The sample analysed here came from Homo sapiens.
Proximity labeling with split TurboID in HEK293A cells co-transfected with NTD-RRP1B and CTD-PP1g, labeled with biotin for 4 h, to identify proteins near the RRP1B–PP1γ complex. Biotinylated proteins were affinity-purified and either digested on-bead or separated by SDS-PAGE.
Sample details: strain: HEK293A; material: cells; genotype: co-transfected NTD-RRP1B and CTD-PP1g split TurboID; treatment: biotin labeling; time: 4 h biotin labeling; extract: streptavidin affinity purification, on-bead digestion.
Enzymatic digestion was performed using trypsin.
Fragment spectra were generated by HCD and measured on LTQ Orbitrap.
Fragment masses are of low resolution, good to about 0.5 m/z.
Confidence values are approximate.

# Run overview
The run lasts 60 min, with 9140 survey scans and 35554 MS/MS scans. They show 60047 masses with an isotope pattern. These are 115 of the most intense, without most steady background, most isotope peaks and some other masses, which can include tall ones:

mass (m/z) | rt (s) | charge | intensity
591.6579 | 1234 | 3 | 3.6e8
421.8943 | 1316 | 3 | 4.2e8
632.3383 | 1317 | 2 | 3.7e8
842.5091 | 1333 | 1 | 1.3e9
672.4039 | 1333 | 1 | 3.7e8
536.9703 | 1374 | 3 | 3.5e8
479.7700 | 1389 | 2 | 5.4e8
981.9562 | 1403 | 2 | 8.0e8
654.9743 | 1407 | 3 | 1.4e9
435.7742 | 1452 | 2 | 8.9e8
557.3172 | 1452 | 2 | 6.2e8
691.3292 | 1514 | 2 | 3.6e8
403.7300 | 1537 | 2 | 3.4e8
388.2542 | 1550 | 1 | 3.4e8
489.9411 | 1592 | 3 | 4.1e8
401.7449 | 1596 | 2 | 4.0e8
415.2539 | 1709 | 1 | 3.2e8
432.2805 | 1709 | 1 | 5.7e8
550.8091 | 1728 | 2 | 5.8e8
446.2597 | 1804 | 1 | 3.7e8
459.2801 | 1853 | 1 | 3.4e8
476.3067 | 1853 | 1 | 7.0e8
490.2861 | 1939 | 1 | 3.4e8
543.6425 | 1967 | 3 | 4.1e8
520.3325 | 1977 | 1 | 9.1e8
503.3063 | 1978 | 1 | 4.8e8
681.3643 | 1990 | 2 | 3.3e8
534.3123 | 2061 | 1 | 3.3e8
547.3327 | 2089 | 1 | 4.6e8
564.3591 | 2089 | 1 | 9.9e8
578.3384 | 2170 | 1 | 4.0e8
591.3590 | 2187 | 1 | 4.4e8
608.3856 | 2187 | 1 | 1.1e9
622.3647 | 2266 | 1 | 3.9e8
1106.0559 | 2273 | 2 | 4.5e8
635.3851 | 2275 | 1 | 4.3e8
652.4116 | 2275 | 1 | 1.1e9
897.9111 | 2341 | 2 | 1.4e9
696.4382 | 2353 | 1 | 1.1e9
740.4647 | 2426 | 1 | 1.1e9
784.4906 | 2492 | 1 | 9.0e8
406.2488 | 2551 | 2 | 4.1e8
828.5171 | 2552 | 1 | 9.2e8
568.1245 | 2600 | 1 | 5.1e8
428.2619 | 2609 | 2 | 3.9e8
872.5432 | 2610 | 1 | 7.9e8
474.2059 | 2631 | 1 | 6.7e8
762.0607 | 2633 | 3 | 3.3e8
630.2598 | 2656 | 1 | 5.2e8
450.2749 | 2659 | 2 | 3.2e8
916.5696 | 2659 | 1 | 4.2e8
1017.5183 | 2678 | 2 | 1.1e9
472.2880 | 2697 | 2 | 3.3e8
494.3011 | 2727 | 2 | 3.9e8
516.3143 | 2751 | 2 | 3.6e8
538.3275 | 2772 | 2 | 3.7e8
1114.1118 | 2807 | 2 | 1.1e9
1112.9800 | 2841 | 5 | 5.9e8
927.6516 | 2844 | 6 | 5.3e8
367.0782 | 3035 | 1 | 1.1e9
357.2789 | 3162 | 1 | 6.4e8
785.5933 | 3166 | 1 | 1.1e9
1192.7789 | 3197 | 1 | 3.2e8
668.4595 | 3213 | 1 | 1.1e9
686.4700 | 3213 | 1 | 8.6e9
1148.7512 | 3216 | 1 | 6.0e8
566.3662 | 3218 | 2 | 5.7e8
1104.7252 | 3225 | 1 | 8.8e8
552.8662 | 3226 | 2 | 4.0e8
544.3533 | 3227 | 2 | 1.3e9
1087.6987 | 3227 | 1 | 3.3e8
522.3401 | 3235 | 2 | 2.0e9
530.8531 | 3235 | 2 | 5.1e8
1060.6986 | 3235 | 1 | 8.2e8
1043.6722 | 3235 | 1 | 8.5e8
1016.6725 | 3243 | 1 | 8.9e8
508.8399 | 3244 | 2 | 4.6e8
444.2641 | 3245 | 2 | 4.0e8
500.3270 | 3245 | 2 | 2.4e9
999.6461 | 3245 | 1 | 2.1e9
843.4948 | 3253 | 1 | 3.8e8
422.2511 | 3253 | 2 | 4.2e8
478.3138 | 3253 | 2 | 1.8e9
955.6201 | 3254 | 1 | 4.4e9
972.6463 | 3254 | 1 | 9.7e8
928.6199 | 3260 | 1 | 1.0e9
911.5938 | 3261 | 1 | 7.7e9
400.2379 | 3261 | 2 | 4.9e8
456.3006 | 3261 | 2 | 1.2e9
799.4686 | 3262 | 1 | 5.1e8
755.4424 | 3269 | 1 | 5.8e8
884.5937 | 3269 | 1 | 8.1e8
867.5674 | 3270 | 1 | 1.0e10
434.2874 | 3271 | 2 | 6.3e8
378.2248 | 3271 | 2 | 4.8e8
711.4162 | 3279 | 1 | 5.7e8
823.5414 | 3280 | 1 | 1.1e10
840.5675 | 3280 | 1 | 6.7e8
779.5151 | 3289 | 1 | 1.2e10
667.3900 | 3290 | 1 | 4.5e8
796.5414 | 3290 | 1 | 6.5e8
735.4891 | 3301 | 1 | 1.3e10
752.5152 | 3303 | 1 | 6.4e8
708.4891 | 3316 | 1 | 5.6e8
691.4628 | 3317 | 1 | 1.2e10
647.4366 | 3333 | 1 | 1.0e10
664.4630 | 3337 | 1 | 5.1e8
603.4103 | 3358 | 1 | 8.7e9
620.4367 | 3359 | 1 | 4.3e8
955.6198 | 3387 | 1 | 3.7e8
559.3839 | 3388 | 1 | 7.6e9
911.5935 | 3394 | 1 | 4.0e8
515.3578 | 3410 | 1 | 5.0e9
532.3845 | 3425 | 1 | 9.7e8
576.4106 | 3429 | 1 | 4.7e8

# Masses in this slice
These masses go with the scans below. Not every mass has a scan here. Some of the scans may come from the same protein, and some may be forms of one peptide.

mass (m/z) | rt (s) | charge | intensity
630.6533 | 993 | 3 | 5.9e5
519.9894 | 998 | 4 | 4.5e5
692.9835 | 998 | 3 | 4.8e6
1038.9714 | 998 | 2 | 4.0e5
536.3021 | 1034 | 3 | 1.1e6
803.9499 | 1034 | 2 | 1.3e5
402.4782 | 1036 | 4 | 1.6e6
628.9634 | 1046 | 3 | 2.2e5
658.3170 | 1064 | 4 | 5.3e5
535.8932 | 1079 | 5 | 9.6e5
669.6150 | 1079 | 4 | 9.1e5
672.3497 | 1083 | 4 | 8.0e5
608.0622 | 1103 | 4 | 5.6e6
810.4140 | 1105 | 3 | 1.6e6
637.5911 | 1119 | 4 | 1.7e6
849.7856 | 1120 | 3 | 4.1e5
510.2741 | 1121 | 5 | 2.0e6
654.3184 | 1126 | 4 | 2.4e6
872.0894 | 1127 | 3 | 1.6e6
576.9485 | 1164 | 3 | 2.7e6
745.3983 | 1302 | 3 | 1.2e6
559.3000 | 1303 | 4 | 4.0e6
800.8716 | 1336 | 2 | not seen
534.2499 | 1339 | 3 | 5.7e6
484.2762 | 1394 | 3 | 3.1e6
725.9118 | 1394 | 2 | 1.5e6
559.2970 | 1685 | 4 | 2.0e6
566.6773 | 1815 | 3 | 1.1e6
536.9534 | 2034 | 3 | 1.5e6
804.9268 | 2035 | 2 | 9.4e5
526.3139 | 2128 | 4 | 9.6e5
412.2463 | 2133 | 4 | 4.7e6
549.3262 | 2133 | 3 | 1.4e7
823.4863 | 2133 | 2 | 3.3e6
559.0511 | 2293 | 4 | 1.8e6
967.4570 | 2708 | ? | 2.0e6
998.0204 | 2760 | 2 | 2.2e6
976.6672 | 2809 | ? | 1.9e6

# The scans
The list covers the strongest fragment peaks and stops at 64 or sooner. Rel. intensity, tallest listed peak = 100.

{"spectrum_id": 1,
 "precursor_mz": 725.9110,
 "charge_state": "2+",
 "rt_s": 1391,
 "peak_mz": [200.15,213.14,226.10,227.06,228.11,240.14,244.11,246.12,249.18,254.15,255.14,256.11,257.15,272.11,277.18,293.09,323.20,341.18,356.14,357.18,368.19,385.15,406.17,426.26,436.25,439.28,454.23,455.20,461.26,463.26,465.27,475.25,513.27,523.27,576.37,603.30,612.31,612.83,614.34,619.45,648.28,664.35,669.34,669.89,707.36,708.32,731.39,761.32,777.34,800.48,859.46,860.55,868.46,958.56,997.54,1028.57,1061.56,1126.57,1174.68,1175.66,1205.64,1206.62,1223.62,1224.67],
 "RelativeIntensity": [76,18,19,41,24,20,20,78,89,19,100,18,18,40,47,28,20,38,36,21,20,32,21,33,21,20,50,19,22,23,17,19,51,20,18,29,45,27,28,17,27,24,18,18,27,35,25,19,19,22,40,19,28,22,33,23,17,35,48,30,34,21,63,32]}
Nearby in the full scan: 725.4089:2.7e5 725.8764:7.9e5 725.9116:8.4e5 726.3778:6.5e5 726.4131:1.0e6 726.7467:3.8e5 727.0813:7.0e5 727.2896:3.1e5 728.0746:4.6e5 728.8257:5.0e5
What each peak is:
246.12,y2
603.30,y5
731.39,y6
859.46,y7
958.56,y8
523.27,y9++
1174.68,y10
669.34,y11++
277.18,b2
406.17,b3
1205.64,b10
1028.57,y9-NH3
475.25,b4-H2O
249.18,a2
465.27,a4
860.55,y7 13C
1175.66,y10 13C
1206.62,b10 13C
Sequences that fit: {"LYESVKKELDVK": 0.99}
Source protein: Proliferation marker protein Ki-67 (MKI67, P46013)

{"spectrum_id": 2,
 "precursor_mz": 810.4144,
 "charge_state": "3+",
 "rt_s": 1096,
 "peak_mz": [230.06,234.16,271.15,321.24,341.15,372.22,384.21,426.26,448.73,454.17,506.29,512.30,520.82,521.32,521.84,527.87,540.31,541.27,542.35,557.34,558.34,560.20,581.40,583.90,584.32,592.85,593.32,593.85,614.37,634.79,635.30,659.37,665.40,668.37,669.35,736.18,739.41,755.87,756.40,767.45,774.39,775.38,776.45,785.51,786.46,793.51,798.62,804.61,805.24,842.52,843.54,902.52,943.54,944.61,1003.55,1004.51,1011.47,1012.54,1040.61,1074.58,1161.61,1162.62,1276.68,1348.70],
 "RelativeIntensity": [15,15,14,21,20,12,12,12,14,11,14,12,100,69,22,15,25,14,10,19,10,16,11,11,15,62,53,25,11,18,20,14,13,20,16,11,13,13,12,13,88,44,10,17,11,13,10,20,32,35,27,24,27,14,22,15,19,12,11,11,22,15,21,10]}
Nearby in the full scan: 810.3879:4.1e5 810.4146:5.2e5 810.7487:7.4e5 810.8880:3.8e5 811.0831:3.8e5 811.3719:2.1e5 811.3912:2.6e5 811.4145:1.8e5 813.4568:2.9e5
What each peak is:
234.16,y2
321.24,y3
774.39,y7
902.52,y8
1003.55,y9
1074.58,y10
1161.61,y11
581.40,y11++
1276.68,y12
271.15,b2
372.22,b3
540.31,b5
668.37,b6
384.21,b7++
448.73,b8++
1011.47,b9
635.30,b12++
659.37,y6-H2O
756.40,y7-H2O
512.30,a5 or y15+++
767.45,b7 or y15++
804.61,prec-H2O+++
775.38,y7 13C
1004.51,y9 13C
1012.54,b9 13C
1162.62,y11 13C
Sequences that fit: {"NRTPAKVEDAADSATKPENLSSK": 0.99}
Source protein: Proliferation marker protein Ki-67 (MKI67, P46013)

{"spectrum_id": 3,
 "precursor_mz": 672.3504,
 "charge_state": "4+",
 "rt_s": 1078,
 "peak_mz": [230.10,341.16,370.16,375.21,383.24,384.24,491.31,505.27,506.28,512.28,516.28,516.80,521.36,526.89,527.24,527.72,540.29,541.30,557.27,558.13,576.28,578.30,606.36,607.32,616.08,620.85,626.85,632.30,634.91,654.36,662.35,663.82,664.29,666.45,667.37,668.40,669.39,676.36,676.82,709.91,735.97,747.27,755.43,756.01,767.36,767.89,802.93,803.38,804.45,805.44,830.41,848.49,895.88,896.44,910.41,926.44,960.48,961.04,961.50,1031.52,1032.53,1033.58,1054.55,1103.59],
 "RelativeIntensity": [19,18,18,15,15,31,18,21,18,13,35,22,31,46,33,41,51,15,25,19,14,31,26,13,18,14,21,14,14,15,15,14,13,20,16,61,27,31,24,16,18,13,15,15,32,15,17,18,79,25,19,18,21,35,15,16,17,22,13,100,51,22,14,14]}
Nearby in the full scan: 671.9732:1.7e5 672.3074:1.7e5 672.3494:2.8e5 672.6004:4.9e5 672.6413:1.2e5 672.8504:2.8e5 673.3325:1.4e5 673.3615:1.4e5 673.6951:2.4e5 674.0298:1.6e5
Compared with scan 2, this peptide measures about 257.15 Da heavier. The peaks in common include that scan's b5, b6, b7++ and b12++. Moved by the same mass, divided by the ion's charge: that scan's y2 to 491.31 (y4 here), y3 to 578.30 (y5 here), y7 to 1031.52 (y9 here), y11++ to 709.91 (y13++ here).
What each peak is:
491.31,y4
578.30,y5
805.44,y7
1031.52,y9
516.28,y9++
666.45,y12++
709.91,y13++
767.89,y14++
803.38,y15++
895.88,y17++
960.48,y18++
540.29,b5
668.40,b6
384.24,b7++
896.44,b8
634.91,b12++
804.45,b23+++
1054.55,a10
512.28,a5 or y14+++
541.30,b5 13C
669.39,b6 13C
1032.53,y9 13C
Sequences that fit: {"NRTPAKVEDAADSATKPENLSSKTR": 0.99}
Source protein: Proliferation marker protein Ki-67 (MKI67, P46013)

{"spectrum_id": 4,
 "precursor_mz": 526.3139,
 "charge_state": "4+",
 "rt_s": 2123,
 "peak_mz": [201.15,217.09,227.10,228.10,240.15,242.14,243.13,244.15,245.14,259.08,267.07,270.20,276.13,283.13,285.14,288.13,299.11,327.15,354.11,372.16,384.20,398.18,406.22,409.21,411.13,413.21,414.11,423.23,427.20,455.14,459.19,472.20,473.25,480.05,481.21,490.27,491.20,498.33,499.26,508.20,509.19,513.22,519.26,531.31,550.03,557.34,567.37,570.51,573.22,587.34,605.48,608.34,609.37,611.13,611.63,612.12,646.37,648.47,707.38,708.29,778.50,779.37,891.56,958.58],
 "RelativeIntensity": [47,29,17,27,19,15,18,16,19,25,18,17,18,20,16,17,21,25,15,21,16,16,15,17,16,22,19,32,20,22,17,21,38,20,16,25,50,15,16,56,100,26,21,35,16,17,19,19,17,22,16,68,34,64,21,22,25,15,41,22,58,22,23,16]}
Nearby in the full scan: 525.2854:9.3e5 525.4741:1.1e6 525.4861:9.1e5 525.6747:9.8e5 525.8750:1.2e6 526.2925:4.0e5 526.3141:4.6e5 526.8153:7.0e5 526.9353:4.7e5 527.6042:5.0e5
What each peak is:
276.13,y2
423.23,y3
608.34,y5
707.38,y6
778.50,y7
891.56,y8
567.37,y10++
611.13,y17+++
550.03,b11++
406.22,y3-NH3
609.37,y5 13C
708.29,y6 13C
779.37,y7 13C
Sequences that fit: {"ASLGKVGVKEELLAVGKFTR": 0.99}
Source protein: Proliferation marker protein Ki-67 (MKI67, P46013)

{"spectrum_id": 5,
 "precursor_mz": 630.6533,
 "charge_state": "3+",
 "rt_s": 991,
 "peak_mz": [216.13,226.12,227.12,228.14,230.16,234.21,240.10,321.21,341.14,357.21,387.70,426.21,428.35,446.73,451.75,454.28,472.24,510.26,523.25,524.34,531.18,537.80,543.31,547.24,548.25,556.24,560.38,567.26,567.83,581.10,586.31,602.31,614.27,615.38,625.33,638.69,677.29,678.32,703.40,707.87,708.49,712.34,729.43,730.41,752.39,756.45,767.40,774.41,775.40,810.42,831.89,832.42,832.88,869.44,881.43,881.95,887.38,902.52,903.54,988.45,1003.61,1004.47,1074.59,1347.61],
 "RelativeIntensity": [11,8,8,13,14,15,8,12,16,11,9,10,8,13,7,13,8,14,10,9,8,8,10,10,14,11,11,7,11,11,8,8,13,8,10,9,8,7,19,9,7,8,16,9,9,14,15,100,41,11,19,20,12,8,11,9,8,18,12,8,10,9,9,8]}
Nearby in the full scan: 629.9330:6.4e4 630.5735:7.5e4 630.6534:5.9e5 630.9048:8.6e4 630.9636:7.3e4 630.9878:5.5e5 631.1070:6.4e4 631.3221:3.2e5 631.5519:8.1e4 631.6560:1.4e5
Against scan 2, this peptide measures about 539.28 Da lighter. Shared peaks include that scan's y2, y3, y7, y8, y9 and y10. Shifted by that mass: that scan's b9 to 472.24 (b4 here).
What each peak is:
234.21,y2
321.21,y3
548.25,y5
677.29,y6
774.41,y7
387.70,y7++
902.52,y8
451.75,y8++
1003.61,y9
1074.59,y10
537.80,y10++
638.69,y12++
1347.61,y13
767.40,y15++
831.89,y16++
881.43,y17++
228.14,b2
357.21,b3
472.24,b4
543.31,b5
614.27,b6
887.38,b9
988.45,b10
216.13,y2-H2O
756.45,y7-H2O
454.28,b4-H2O
712.34,b7-NH3
869.44,b9-H2O
586.31,a6
775.40,y7 13C
903.54,y8 13C
Sequences that fit: {"KVEDAADSATKPENLSSK": 0.99}
Source protein: Proliferation marker protein Ki-67 (MKI67, P46013)

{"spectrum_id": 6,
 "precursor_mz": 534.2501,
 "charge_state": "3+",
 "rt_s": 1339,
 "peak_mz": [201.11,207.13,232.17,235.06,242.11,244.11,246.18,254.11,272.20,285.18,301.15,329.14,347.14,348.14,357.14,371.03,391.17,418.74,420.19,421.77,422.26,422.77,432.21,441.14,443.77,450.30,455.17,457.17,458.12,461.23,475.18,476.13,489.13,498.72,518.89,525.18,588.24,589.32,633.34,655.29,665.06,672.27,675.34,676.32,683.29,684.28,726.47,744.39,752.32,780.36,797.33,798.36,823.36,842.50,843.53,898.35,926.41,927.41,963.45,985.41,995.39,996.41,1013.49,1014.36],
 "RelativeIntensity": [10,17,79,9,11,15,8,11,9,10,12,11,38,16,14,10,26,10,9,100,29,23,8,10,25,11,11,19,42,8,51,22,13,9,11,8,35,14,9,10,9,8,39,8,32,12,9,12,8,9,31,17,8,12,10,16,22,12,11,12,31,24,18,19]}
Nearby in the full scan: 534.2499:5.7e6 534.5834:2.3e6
What each peak is:
232.17,y2
347.14,y3
475.18,y4
588.24,y5
675.34,y6
235.06,b2
391.17,b3
683.29,b5
797.33,b6
926.41,b7
1013.49,b8
457.17,y4-H2O
995.39,b8-H2O
207.13,a2
655.29,a5
329.14,y3-H2O or y6-H2O++
476.13,y4 13C
589.32,y5 13C
676.32,y6 13C
684.28,b5 13C
798.36,b6 13C
927.41,b7 13C
996.41,b8-H2O 13C
Sequences that fit: {"SFRYENESLQN[Deamidated]GR": 0.99}
Source protein: Proliferation marker protein Ki-67 (MKI67, P46013)

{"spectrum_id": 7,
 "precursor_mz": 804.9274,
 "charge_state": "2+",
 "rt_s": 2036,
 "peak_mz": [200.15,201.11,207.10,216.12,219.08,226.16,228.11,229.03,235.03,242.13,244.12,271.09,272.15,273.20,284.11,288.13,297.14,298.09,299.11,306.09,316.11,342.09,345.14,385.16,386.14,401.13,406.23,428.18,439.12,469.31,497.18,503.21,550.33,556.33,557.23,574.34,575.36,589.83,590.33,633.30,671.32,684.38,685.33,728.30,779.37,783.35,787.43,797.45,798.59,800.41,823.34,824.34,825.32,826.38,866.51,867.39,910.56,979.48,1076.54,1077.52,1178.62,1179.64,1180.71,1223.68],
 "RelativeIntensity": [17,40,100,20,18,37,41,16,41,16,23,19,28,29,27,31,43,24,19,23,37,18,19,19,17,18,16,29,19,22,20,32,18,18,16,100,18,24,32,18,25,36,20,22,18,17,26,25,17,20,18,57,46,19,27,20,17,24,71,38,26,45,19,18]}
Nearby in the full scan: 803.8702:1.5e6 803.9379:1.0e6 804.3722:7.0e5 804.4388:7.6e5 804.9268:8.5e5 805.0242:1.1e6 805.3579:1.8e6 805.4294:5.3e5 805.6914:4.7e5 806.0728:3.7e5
What each peak is:
406.23,y3
574.34,y5
866.51,y7
979.48,y8
1076.54,y9
1223.68,y10
228.11,b3
556.33,y5-H2O
200.15,a3
271.09,a4
575.36,y5 13C
1077.52,y9 13C
Sequences that fit: {"AVGASFPLYEPAKMK": 0.99}
Source protein: Proliferation marker protein Ki-67 (MKI67, P46013)

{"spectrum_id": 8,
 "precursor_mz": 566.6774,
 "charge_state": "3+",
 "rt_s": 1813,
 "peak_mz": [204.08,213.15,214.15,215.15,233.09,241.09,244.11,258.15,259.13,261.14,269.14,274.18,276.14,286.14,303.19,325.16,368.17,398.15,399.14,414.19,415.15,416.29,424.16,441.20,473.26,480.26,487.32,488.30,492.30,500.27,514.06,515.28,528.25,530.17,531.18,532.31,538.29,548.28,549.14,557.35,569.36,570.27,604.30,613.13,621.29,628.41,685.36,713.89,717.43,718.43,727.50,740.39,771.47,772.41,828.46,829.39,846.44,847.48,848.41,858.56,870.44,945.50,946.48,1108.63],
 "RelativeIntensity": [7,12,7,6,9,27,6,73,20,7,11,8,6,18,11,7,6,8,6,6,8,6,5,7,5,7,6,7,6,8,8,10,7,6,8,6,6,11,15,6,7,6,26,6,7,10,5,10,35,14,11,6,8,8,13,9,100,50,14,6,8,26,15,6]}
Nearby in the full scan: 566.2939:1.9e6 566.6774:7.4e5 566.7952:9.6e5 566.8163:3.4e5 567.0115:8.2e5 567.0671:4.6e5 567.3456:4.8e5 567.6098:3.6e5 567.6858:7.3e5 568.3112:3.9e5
Relative to scan 4, the neutral mass is about 404.22 Da lighter. Moved by the same mass: scan 4's y5 to 204.08 (y2 here), y6 to 303.19 (y3 here), y8 to 487.32 (y5 here).
What each peak is:
204.08,y2
303.19,y3
487.32,y5
858.56,y8
621.29,y12++
685.36,y13++
713.89,y14++
286.14,y3-NH3
538.29,b6-H2O
Sequences that fit: {"ASLGKVGVKEELLAVGK": 0.90}
Source protein: Proliferation marker protein Ki-67 (MKI67, P46013)

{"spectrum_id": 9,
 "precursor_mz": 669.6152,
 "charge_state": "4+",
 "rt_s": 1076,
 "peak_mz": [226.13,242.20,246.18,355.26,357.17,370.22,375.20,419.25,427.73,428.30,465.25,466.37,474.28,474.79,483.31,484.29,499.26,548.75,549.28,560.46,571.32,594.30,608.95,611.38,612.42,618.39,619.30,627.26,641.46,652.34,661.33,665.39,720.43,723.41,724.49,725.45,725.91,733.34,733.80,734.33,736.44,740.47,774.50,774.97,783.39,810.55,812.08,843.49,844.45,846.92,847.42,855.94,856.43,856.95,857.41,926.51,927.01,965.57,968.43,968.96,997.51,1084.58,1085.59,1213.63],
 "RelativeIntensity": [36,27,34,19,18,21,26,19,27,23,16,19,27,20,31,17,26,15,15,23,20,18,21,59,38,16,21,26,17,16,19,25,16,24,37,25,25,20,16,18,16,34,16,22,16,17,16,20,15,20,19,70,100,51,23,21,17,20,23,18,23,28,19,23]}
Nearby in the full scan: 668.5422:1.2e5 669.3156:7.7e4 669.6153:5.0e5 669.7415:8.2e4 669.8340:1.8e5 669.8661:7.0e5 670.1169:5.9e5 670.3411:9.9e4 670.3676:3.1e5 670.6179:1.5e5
What each peak is:
246.18,y2
375.20,y3
474.28,y4
611.38,y5
724.49,y6
997.51,y9
499.26,y9++
1084.58,y10
1213.63,y11
856.43,y16++
968.43,y18++
242.20,b2
355.26,b3
740.47,b6
419.25,b7++
965.57,b8
594.30,y5-NH3
466.37,b4-NH3
483.31,b4 or b8++
665.39,prec-H2O++++
1085.59,y10 13C
Sequences that fit: {"KIIKEQPQPSGKQESGSEIHVEVK": 0.99}
Source protein: Proliferation marker protein Ki-67 (MKI67, P46013)

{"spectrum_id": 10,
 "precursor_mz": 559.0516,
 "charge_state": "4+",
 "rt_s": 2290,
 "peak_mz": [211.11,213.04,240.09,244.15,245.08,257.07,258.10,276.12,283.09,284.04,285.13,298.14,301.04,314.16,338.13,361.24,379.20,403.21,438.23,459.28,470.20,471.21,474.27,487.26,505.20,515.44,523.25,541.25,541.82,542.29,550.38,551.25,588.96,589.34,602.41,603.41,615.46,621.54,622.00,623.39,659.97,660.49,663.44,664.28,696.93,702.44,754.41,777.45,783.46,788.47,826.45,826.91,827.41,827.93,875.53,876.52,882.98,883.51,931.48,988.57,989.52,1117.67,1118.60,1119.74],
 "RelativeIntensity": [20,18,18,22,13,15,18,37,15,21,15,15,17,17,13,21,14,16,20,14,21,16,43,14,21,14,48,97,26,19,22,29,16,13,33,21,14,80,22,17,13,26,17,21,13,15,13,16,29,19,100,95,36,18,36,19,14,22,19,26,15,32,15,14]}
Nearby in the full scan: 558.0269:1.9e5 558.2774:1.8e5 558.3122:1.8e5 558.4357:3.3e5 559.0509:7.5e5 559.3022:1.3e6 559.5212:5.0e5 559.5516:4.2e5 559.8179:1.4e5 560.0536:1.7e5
What each peak is:
361.24,y3
474.27,y4
602.41,y5
788.47,y7
875.53,y8
438.23,y8++
1117.67,y10
696.93,y12++
754.41,y13++
826.45,y15++
882.98,y16++
589.34,y16+++
931.48,y17++
621.54,y17+++
257.07,b3
244.15,y2-H2O
240.09,b3-NH3
623.39,y11++ or b12++
988.57,y9 or b10
876.52,y8 13C
1118.60,y10 13C
Sequences that fit: {"NAADPISGDFKEISSVKLVSR": 0.99}
Source protein: Proliferation marker protein Ki-67 (MKI67, P46013)

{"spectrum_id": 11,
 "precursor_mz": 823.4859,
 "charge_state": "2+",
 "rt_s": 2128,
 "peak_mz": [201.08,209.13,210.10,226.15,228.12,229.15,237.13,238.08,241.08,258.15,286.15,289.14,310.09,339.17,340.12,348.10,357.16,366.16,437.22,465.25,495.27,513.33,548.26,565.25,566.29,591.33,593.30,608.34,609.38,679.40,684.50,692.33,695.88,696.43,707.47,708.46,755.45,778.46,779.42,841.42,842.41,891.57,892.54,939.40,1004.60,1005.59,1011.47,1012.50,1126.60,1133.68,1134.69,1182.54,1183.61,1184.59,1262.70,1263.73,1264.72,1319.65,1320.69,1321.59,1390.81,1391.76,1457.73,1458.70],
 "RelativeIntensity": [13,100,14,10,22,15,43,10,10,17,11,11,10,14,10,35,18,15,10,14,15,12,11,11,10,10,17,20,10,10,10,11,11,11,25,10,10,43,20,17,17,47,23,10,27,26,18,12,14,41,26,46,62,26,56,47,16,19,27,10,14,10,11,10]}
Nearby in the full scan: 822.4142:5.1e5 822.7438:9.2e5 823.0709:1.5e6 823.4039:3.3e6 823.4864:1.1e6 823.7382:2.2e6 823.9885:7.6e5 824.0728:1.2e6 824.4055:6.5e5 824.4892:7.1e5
Against scan 4, this peptide measures about 456.27 Da lighter. Shared peaks include that scan's y5, y6, y7 and y8.
What each peak is:
608.34,y5
707.47,y6
778.46,y7
891.57,y8
1004.60,y9
1133.68,y10
1262.70,y11
1390.81,y12
695.88,y12++
513.33,b5
755.45,b7
258.15,y2-H2O
591.33,y5-NH3
366.16,b4-H2O
495.27,b5-H2O
228.12,a3
609.38,y5 13C
708.46,y6 13C
779.42,y7 13C
892.54,y8 13C
1134.69,y10 13C
1263.73,y11 13C
1391.76,y12 13C
Sequences that fit: {"VGVKEELLAVGKFTR": 0.99}
Source protein: Proliferation marker protein Ki-67 (MKI67, P46013)

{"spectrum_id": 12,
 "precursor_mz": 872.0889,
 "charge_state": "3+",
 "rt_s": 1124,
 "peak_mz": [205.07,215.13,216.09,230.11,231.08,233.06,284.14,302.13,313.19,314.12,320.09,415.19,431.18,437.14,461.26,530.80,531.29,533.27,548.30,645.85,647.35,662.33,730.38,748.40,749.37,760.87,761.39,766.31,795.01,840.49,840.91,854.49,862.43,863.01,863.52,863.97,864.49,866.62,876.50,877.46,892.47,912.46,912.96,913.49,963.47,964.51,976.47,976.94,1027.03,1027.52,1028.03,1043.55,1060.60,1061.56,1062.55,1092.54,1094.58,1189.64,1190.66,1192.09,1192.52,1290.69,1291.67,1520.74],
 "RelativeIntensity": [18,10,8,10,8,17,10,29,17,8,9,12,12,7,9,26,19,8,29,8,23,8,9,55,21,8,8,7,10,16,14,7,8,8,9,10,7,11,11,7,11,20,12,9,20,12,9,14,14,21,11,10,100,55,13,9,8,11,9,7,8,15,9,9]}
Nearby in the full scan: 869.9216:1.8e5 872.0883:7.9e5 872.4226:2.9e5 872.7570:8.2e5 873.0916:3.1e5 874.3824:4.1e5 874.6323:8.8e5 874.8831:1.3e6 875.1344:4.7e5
What each peak is:
461.26,y4
548.30,y5
647.35,y6
748.40,y7
876.50,y8
963.47,y9
1060.60,y10
530.80,y10++
1189.64,y11
1290.69,y12
645.85,y12++
431.18,y12+++
1520.74,y14
760.87,y14++
912.46,y17++
976.94,y18++
1027.03,y19++
795.01,y22+++
233.06,b2
320.09,b3
892.47,b8
1094.58,b10
730.38,y7-H2O
1043.55,y10-NH3
215.13,b2-H2O
302.13,b3-H2O
415.19,b4-H2O
205.07,a2
749.37,y7 13C
877.46,y8 13C
964.51,y9 13C
1061.56,y10 13C
1190.66,y11 13C
1291.67,y12 13C
Sequences that fit: {"MTSLETKTSDTETEPSKTVSTANR": 0.99}
Source protein: Proliferation marker protein Ki-67 (MKI67, P46013)

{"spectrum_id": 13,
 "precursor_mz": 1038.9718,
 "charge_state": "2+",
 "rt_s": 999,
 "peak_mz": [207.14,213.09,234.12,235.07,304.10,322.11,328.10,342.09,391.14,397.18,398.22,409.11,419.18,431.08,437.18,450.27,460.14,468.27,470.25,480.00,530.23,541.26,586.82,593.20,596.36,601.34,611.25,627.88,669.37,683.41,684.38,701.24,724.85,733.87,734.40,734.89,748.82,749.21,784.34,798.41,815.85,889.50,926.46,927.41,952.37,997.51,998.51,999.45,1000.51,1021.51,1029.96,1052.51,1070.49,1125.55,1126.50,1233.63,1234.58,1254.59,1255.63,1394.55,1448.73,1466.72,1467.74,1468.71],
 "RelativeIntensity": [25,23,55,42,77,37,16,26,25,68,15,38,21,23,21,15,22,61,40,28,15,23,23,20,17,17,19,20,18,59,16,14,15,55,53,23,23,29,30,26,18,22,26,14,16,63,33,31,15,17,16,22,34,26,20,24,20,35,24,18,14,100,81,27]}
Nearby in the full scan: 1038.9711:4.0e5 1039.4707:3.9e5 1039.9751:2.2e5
What each peak is:
234.12,y2
397.18,y3
468.27,y4
596.36,y5
683.41,y6
798.41,y7
926.46,y8
997.51,y9
1125.55,y10
1254.59,y11
627.88,y11++
1466.72,y13
733.87,y13++
322.11,b3
409.11,b4
611.25,b6
952.37,b9
1394.55,b13
450.27,y4-H2O
724.85,y13-H2O++
304.10,b3-H2O
391.14,b4-H2O
593.20,b6-H2O
1029.96,prec-H2O++
398.22,y3 13C
684.38,y6 13C
927.41,y8 13C
998.51,y9 13C
1126.50,y10 13C
1255.63,y11 13C
1467.74,y13 13C
Sequences that fit: {"SSFSSDPDEKAQDSKAYSK": 0.99}
Source protein: Proliferation marker protein Ki-67 (MKI67, P46013)

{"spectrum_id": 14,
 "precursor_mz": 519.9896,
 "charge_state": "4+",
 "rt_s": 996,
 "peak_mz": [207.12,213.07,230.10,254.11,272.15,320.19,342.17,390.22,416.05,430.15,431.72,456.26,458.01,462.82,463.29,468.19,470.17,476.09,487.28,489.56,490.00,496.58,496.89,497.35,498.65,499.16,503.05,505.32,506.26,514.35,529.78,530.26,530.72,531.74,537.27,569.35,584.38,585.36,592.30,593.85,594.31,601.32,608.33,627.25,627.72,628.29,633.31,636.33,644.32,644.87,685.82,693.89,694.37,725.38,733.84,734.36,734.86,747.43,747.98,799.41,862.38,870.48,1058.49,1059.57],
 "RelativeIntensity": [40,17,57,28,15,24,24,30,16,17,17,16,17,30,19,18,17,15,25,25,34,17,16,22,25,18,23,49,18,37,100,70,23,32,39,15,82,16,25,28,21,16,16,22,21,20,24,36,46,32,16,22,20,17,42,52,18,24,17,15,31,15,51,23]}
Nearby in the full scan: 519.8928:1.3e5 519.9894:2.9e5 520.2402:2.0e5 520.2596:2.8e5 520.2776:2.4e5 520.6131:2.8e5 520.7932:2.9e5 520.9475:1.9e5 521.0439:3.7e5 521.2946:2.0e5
Same neutral mass as scan 13, at another charge and at about the same time. Shared peaks include that scan's y4, y11++ and y13++.
What each peak is:
468.19,y4
342.17,y6++
499.16,y9++
627.72,y11++
685.82,y12++
733.84,y13++
537.27,b15+++
644.32,b18+++
Sequences that fit: {"SSFSSDPDEKAQDSKAYSK": 0.99}
Source protein: Proliferation marker protein Ki-67 (MKI67, P46013)

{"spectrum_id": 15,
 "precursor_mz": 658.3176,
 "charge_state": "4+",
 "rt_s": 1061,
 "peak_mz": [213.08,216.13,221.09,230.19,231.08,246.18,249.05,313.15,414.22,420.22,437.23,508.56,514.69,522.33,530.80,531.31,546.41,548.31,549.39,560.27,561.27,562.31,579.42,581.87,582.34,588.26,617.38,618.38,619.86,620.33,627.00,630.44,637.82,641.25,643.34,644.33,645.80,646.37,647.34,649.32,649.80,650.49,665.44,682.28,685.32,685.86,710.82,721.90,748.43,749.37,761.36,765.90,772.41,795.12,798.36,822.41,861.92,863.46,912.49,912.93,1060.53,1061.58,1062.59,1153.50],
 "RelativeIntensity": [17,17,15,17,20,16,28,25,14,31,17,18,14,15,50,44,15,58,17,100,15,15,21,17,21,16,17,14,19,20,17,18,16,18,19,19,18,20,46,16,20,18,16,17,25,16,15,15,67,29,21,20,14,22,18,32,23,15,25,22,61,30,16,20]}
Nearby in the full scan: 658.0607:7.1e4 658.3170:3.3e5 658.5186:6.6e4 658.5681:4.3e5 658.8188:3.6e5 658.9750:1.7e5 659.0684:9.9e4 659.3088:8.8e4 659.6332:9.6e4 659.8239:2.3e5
Relative to scan 12, this peptide measures about 16.00 Da heavier. Recurring here: that scan's y5, y6, y7, y10, y10++, y12++, y14++ and y17++. Moved by the same mass: scan 12's b2 to 249.05.
What each peak is:
548.31,y5
647.34,y6
748.43,y7
1060.53,y10
530.80,y10++
645.80,y12++
710.82,y13++
761.36,y14++
861.92,y16++
912.49,y17++
685.32,y19+++
249.05,b2
560.27,b5-H2O
221.09,a2
231.08,b2-H2O or y4++
549.39,y5 13C
561.27,b5-H2O 13C
749.37,y7 13C
1061.58,y10 13C
Sequences that fit: {"M[Oxidation]TSLETKTSDTETEPSKTVSTANR": 0.99}
Source protein: Proliferation marker protein Ki-67 (MKI67, P46013)

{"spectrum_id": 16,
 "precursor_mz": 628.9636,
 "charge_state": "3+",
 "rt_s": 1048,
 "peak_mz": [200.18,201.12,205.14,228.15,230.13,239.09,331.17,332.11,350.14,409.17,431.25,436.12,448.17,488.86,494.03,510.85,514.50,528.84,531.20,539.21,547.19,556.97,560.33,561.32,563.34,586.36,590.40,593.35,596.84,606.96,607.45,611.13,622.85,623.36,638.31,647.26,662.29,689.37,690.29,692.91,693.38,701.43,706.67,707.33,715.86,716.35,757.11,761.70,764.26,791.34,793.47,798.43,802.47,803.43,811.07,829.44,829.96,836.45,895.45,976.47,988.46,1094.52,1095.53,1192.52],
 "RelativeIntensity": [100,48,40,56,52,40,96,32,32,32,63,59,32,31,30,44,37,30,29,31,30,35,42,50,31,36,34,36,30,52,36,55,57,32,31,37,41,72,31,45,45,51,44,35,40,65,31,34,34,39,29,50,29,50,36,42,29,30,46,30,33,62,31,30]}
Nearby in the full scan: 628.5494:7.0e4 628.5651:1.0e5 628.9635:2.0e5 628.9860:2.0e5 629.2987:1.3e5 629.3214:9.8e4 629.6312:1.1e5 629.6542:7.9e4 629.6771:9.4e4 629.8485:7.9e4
Compared with scan 12, the neutral mass is about 729.38 Da lighter. Shifted by that mass, divided by the ion's charge: that scan's y10 to 331.17 (y3 here), y12 to 561.32 (y5 here), y19++ to 662.29 (y12++ here).
What each peak is:
331.17,y3
561.32,y5
662.29,y12++
976.47,y9-NH3
205.14,a2
791.34,y7 or b7
1094.52,y10 or b10
623.36,prec-H2O+++
Sequences that fit: {"MTSLETKTSDTETEPSK": 0.90}
Source protein: Proliferation marker protein Ki-67 (MKI67, P46013)

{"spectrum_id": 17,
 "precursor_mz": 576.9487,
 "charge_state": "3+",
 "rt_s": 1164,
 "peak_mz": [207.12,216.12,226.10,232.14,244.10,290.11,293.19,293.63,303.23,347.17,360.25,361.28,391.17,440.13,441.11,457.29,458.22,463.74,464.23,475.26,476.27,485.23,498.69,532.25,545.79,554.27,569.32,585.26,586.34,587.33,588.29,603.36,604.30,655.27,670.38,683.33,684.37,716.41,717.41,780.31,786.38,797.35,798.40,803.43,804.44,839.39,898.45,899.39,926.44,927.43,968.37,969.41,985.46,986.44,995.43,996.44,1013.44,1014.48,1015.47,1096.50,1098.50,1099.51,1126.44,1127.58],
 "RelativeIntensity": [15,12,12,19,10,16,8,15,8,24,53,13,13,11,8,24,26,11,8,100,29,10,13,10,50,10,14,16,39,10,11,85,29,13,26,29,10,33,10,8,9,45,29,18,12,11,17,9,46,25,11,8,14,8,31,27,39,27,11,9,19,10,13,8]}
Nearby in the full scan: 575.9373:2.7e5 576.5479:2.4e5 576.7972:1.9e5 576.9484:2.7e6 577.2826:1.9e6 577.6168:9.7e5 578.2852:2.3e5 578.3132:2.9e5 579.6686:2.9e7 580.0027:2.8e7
Against scan 6, the neutral mass is about 128.10 Da heavier. Recurring here: scan 6's b3, b5, b6, b7 and b8. Shifted by that mass: scan 6's y2 to 360.25 (y3 here), y3 to 475.26 (y4 here), y4 to 603.36 (y5 here), y5 to 716.41 (y6 here), y6 to 803.43 (y7 here).
What each peak is:
303.23,y2
360.25,y3
475.26,y4
603.36,y5
716.41,y6
803.43,y7
588.29,y10++
391.17,b3
554.27,b4
683.33,b5
797.35,b6
926.44,b7
463.74,b7++
1013.44,b8
1126.44,b9
457.29,y4-H2O
586.34,y5-NH3
786.38,y7-NH3
780.31,b6-NH3
995.43,b8-H2O
207.12,a2
361.28,y3 13C
476.27,y4 13C
587.33,y5-NH3 13C
604.30,y5 13C
684.37,b5 13C
717.41,y6 13C
798.40,b6 13C
804.44,y7 13C
927.43,b7 13C
1014.48,b8 13C
1127.58,b9 13C
Sequences that fit: {"SFRYENESLQN[Deamidated]GRK": 0.70, "SFRYENESLQNGR[Deamidated]K": 0.15}
Source protein: Proliferation marker protein Ki-67 (MKI67, P46013)

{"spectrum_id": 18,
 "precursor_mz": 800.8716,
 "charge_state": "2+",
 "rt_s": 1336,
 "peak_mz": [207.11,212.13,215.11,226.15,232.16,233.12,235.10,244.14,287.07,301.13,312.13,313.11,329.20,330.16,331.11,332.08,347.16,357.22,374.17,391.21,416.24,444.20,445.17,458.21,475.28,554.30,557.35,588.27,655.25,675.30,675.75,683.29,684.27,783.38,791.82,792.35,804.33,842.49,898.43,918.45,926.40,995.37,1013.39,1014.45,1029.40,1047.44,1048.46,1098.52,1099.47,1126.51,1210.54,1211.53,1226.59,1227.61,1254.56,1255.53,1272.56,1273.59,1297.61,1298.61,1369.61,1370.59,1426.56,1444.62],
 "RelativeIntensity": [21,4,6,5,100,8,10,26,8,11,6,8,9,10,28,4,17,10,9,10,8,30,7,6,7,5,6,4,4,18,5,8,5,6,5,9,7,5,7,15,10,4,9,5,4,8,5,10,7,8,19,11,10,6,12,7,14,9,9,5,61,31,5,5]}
Same neutral mass as scan 6, in a different charge state and at about the same time. The peaks in common include that scan's b5, b7, b8, y2, y3, y4, y5 and y6.
What each peak is:
232.16,y2
347.16,y3
475.28,y4
588.27,y5
675.30,y6
804.33,y7
918.45,y8
1047.44,y9
1210.54,y10
235.10,b2
391.21,b3
554.30,b4
683.29,b5
926.40,b7
1013.39,b8
1126.51,b9
1254.56,b10
1369.61,b11
1426.56,b12
215.11,y2-NH3
329.20,y3-H2O
330.16,y3-NH3
458.21,y4-NH3
1029.40,y9-H2O
374.17,b3-NH3
995.37,b8-H2O
207.11,a2
655.25,a5
898.43,a7
1098.52,a9
1226.59,a10
791.82,prec-H2O++
1014.45,b8 13C
1048.46,y9 13C
1211.53,y10 13C
1255.53,b10 13C
1370.59,b11 13C
Sequences that fit: {"SFRYENESLQN[Deamidated]GR": 0.99}
Source protein: Proliferation marker protein Ki-67 (MKI67, P46013)

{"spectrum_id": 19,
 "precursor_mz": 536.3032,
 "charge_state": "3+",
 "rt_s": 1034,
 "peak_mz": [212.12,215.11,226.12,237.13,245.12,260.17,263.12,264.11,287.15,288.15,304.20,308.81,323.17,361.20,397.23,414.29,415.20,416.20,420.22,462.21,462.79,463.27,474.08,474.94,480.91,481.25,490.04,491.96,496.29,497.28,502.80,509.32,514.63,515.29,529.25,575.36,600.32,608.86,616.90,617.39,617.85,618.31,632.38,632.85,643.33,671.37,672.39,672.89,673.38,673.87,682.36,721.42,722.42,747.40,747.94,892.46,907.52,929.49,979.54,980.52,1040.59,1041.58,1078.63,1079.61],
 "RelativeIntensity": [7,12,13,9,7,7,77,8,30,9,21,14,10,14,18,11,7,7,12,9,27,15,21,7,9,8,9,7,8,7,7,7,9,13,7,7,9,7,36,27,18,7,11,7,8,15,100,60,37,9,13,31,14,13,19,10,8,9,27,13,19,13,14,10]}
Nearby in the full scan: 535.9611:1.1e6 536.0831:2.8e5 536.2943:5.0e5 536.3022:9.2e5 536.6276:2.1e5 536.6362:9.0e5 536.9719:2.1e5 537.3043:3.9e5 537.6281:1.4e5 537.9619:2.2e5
What each peak is:
260.17,y2
397.23,y3
496.29,y4
721.42,y6
361.20,y6++
892.46,y8
979.54,y9
1078.63,y10
632.38,y12++
747.40,y14++
215.11,b2
529.25,b5
481.25,y9-H2O++
722.42,y6 13C
980.52,y9 13C
1079.61,y10 13C
Sequences that fit: {"ITEGKVSGNPQVHIK": 0.99}
Source protein: Proliferation marker protein Ki-67 (MKI67, P46013)

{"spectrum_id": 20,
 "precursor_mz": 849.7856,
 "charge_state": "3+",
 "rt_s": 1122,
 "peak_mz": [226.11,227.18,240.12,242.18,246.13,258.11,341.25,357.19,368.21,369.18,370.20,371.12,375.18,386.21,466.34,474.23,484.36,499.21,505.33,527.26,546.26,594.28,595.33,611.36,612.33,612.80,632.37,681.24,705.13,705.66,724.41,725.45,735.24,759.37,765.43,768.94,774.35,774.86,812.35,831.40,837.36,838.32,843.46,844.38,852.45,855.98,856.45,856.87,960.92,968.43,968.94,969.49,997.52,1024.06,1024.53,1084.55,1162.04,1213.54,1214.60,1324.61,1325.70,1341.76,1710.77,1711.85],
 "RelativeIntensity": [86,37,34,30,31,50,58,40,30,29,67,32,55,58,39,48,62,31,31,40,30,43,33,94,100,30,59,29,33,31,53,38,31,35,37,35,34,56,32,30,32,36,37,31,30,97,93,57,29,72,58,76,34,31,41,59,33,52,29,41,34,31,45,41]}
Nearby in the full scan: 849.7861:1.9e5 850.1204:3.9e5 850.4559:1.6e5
Compared with scan 9, the neutral mass is about 128.10 Da lighter. Recurring here: that scan's y5, y6, y9, y9++, y10, y11, y16++ and y18++. Moved by the same mass: scan 9's b6 to 612.33 (b5 here), b8 to 837.36 (b7 here).
What each peak is:
246.13,y2
375.18,y3
474.23,y4
611.36,y5
724.41,y6
997.52,y9
499.21,y9++
1084.55,y10
1213.54,y11
1341.76,y12
735.24,y13++
1710.77,y16
855.98,y16++
968.43,y18++
812.35,y22+++
484.36,b4
612.33,b5
837.36,b7
969.49,b18++
960.92,b18-NH3++
594.28,b5-H2O or y5-NH3
1214.60,y11 13C
1711.85,y16 13C
Sequences that fit: {"IIKEQPQPSGKQESGSEIHVEVK": 0.99}
Source protein: Proliferation marker protein Ki-67 (MKI67, P46013)

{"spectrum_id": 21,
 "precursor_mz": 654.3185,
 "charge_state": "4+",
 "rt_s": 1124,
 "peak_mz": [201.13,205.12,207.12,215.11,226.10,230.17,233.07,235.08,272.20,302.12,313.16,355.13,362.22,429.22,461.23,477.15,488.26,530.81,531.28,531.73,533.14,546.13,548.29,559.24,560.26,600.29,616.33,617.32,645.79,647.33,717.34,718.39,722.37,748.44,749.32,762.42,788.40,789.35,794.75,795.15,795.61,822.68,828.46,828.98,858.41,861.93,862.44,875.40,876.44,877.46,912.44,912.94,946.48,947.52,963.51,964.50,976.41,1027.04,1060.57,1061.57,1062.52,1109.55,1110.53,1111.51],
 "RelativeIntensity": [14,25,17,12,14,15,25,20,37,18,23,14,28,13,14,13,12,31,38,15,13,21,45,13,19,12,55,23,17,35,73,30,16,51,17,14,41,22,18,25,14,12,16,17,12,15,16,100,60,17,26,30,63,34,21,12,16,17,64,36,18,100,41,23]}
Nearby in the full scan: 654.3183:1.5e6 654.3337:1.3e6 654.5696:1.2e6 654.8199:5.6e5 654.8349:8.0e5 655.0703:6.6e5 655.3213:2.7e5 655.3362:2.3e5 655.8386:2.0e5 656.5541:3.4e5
The same neutral mass as scan 12, at another charge and at about the same time. Shared peaks include that scan's y7, y8, y9, y10, y10++, y12++, y17++ and y19++.
What each peak is:
461.23,y4
548.29,y5
647.33,y6
748.44,y7
876.44,y8
963.51,y9
1060.57,y10
530.81,y10++
645.79,y12++
861.93,y16++
912.44,y17++
1027.04,y19++
233.07,b2
946.48,y9-NH3
215.11,b2-H2O
302.12,b3-H2O
875.40,b8-NH3
205.12,a2
749.32,y7 13C
877.46,y8 13C
947.52,y9-NH3 13C
964.50,y9 13C
1061.57,y10 13C
Sequences that fit: {"MTSLETKTSDTETEPSKTVSTANR": 0.99}
Source protein: Proliferation marker protein Ki-67 (MKI67, P46013)

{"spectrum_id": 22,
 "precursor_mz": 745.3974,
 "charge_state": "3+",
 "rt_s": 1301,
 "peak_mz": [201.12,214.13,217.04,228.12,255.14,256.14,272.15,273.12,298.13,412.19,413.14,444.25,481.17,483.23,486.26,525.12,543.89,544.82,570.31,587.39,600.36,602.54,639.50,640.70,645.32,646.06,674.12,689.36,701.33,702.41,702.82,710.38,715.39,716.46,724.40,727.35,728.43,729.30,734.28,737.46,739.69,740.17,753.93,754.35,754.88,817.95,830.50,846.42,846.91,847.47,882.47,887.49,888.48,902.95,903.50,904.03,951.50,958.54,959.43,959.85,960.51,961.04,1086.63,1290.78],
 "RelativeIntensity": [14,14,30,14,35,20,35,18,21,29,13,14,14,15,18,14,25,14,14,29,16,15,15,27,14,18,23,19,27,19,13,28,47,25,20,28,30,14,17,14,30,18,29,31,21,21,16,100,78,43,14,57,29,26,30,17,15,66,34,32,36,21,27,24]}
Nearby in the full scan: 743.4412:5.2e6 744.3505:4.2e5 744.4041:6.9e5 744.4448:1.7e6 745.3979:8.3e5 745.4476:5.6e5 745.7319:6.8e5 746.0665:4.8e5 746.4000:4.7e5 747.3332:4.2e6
What each peak is:
272.15,y2
486.26,y4
587.39,y5
715.39,y6
830.50,y7
887.49,y8
958.54,y9
1086.63,y10
543.89,y10++
1290.78,y12
646.06,y12++
754.35,y14++
817.95,y15++
846.42,y16++
902.95,y17++
602.54,y17+++
960.51,y18++
640.70,y18+++
217.04,b2
600.36,b6
728.43,b7
702.82,b14++
255.14,y2-NH3
570.31,y5-NH3
298.13,b3-H2O
412.19,b4-H2O or y11+++
710.38,y13++ or b7-H2O
739.69,prec-H2O+++
716.46,y6 13C
729.30,b7 13C
888.48,y8 13C
959.43,y9 13C
Sequences that fit: {"ESVNLGKSEGFKAGDKTLTPR": 0.99}
Source protein: Proliferation marker protein Ki-67 (MKI67, P46013)

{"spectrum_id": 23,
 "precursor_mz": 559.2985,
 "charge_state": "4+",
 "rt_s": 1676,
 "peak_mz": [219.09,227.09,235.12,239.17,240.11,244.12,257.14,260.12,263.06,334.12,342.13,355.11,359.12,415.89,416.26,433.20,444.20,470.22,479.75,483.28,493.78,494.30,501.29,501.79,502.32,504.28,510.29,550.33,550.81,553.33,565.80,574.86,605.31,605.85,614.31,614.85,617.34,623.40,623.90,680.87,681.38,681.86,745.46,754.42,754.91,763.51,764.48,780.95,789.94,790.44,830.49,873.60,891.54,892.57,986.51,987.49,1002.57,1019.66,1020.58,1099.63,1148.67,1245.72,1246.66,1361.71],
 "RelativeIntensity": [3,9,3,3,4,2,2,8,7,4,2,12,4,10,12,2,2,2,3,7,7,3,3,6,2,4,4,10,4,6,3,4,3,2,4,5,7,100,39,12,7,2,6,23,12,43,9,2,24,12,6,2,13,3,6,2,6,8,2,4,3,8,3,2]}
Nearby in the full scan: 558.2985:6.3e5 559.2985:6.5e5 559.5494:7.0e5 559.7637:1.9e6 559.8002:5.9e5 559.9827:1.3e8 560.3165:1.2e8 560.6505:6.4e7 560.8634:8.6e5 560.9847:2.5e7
What each peak is:
1245.72,y11
623.40,y11++
416.26,y11+++
754.42,y13++
470.22,b5
244.12,y2-H2O
240.11,b3-H2O
355.11,b4-H2O
550.33,b11-H2O++ or y10-H2O++
Sequences that fit: {"N[Deamidated]AADPISGDFKEISSVKLVSR": 0.20, "NAADPISGDFKEISSVKLVSR[Deamidated]": 0.15}
Source protein: Proliferation marker protein Ki-67 (MKI67, P46013), if the peptide is right

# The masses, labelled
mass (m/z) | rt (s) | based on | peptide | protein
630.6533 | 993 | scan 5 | KVEDAADSATKPENLSSK | MKI67
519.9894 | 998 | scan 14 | SSFSSDPDEKAQDSKAYSK | MKI67
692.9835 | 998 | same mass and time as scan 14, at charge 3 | SSFSSDPDEKAQDSKAYSK | MKI67
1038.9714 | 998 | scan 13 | SSFSSDPDEKAQDSKAYSK | MKI67
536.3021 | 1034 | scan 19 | ITEGKVSGNPQVHIK | MKI67
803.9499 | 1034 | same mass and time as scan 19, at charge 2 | ITEGKVSGNPQVHIK | MKI67
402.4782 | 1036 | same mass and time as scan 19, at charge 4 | ITEGKVSGNPQVHIK | MKI67
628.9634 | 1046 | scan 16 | MTSLETKTSDTETEPSK | MKI67
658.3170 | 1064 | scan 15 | M[Oxidation]TSLETKTSDTETEPSKTVSTANR | MKI67
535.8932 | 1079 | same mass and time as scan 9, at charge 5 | KIIKEQPQPSGKQESGSEIHVEVK | MKI67
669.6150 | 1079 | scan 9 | KIIKEQPQPSGKQESGSEIHVEVK | MKI67
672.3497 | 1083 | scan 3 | NRTPAKVEDAADSATKPENLSSKTR | MKI67
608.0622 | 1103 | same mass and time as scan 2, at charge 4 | NRTPAKVEDAADSATKPENLSSK | MKI67
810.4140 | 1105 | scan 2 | NRTPAKVEDAADSATKPENLSSK | MKI67
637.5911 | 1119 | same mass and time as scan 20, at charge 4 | IIKEQPQPSGKQESGSEIHVEVK | MKI67
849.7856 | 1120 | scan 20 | IIKEQPQPSGKQESGSEIHVEVK | MKI67
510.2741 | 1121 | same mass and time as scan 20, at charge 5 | IIKEQPQPSGKQESGSEIHVEVK | MKI67
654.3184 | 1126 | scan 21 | MTSLETKTSDTETEPSKTVSTANR | MKI67
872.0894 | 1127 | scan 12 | MTSLETKTSDTETEPSKTVSTANR | MKI67
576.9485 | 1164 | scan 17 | SFRYENESLQN[Deamidated]GRK (site uncertain) | MKI67
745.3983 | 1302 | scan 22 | ESVNLGKSEGFKAGDKTLTPR | MKI67
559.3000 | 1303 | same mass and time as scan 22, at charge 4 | ESVNLGKSEGFKAGDKTLTPR | MKI67
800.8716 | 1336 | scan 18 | SFRYENESLQN[Deamidated]GR | MKI67
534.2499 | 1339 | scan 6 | SFRYENESLQN[Deamidated]GR | MKI67
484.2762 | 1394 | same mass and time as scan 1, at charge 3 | LYESVKKELDVK | MKI67
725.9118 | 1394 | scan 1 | LYESVKKELDVK | MKI67
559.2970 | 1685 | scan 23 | N[Deamidated]AADPISGDFKEISSVKLVSR (only a guess) | MKI67, if the peptide is right
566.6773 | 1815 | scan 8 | ASLGKVGVKEELLAVGK | MKI67
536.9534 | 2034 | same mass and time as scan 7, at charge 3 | AVGASFPLYEPAKMK | MKI67
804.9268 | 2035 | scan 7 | AVGASFPLYEPAKMK | MKI67
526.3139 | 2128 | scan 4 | ASLGKVGVKEELLAVGKFTR | MKI67
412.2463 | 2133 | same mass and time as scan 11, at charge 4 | VGVKEELLAVGKFTR | MKI67
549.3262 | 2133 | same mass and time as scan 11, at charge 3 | VGVKEELLAVGKFTR | MKI67
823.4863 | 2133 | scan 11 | VGVKEELLAVGKFTR | MKI67
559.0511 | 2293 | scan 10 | NAADPISGDFKEISSVKLVSR | MKI67
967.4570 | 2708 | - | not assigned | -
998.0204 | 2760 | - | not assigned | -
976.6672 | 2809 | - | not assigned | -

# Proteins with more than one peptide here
- Scans 1, 2, 3, 4, 5, 6, 7, 8, 9, 10, 11, 12, 13, 14, 15, 16, 17, 18, 19, 20, 21 and 22: 18 peptides of Proliferation marker protein Ki-67 (MKI67, P46013). These scans cover residues 94-107, 127-160, 194-214, 240-251, 332-346, 373-393, 399-423, 549-572, 851-874 and 1027-1046 of its 3256 residues. Scan 23 may belong here too.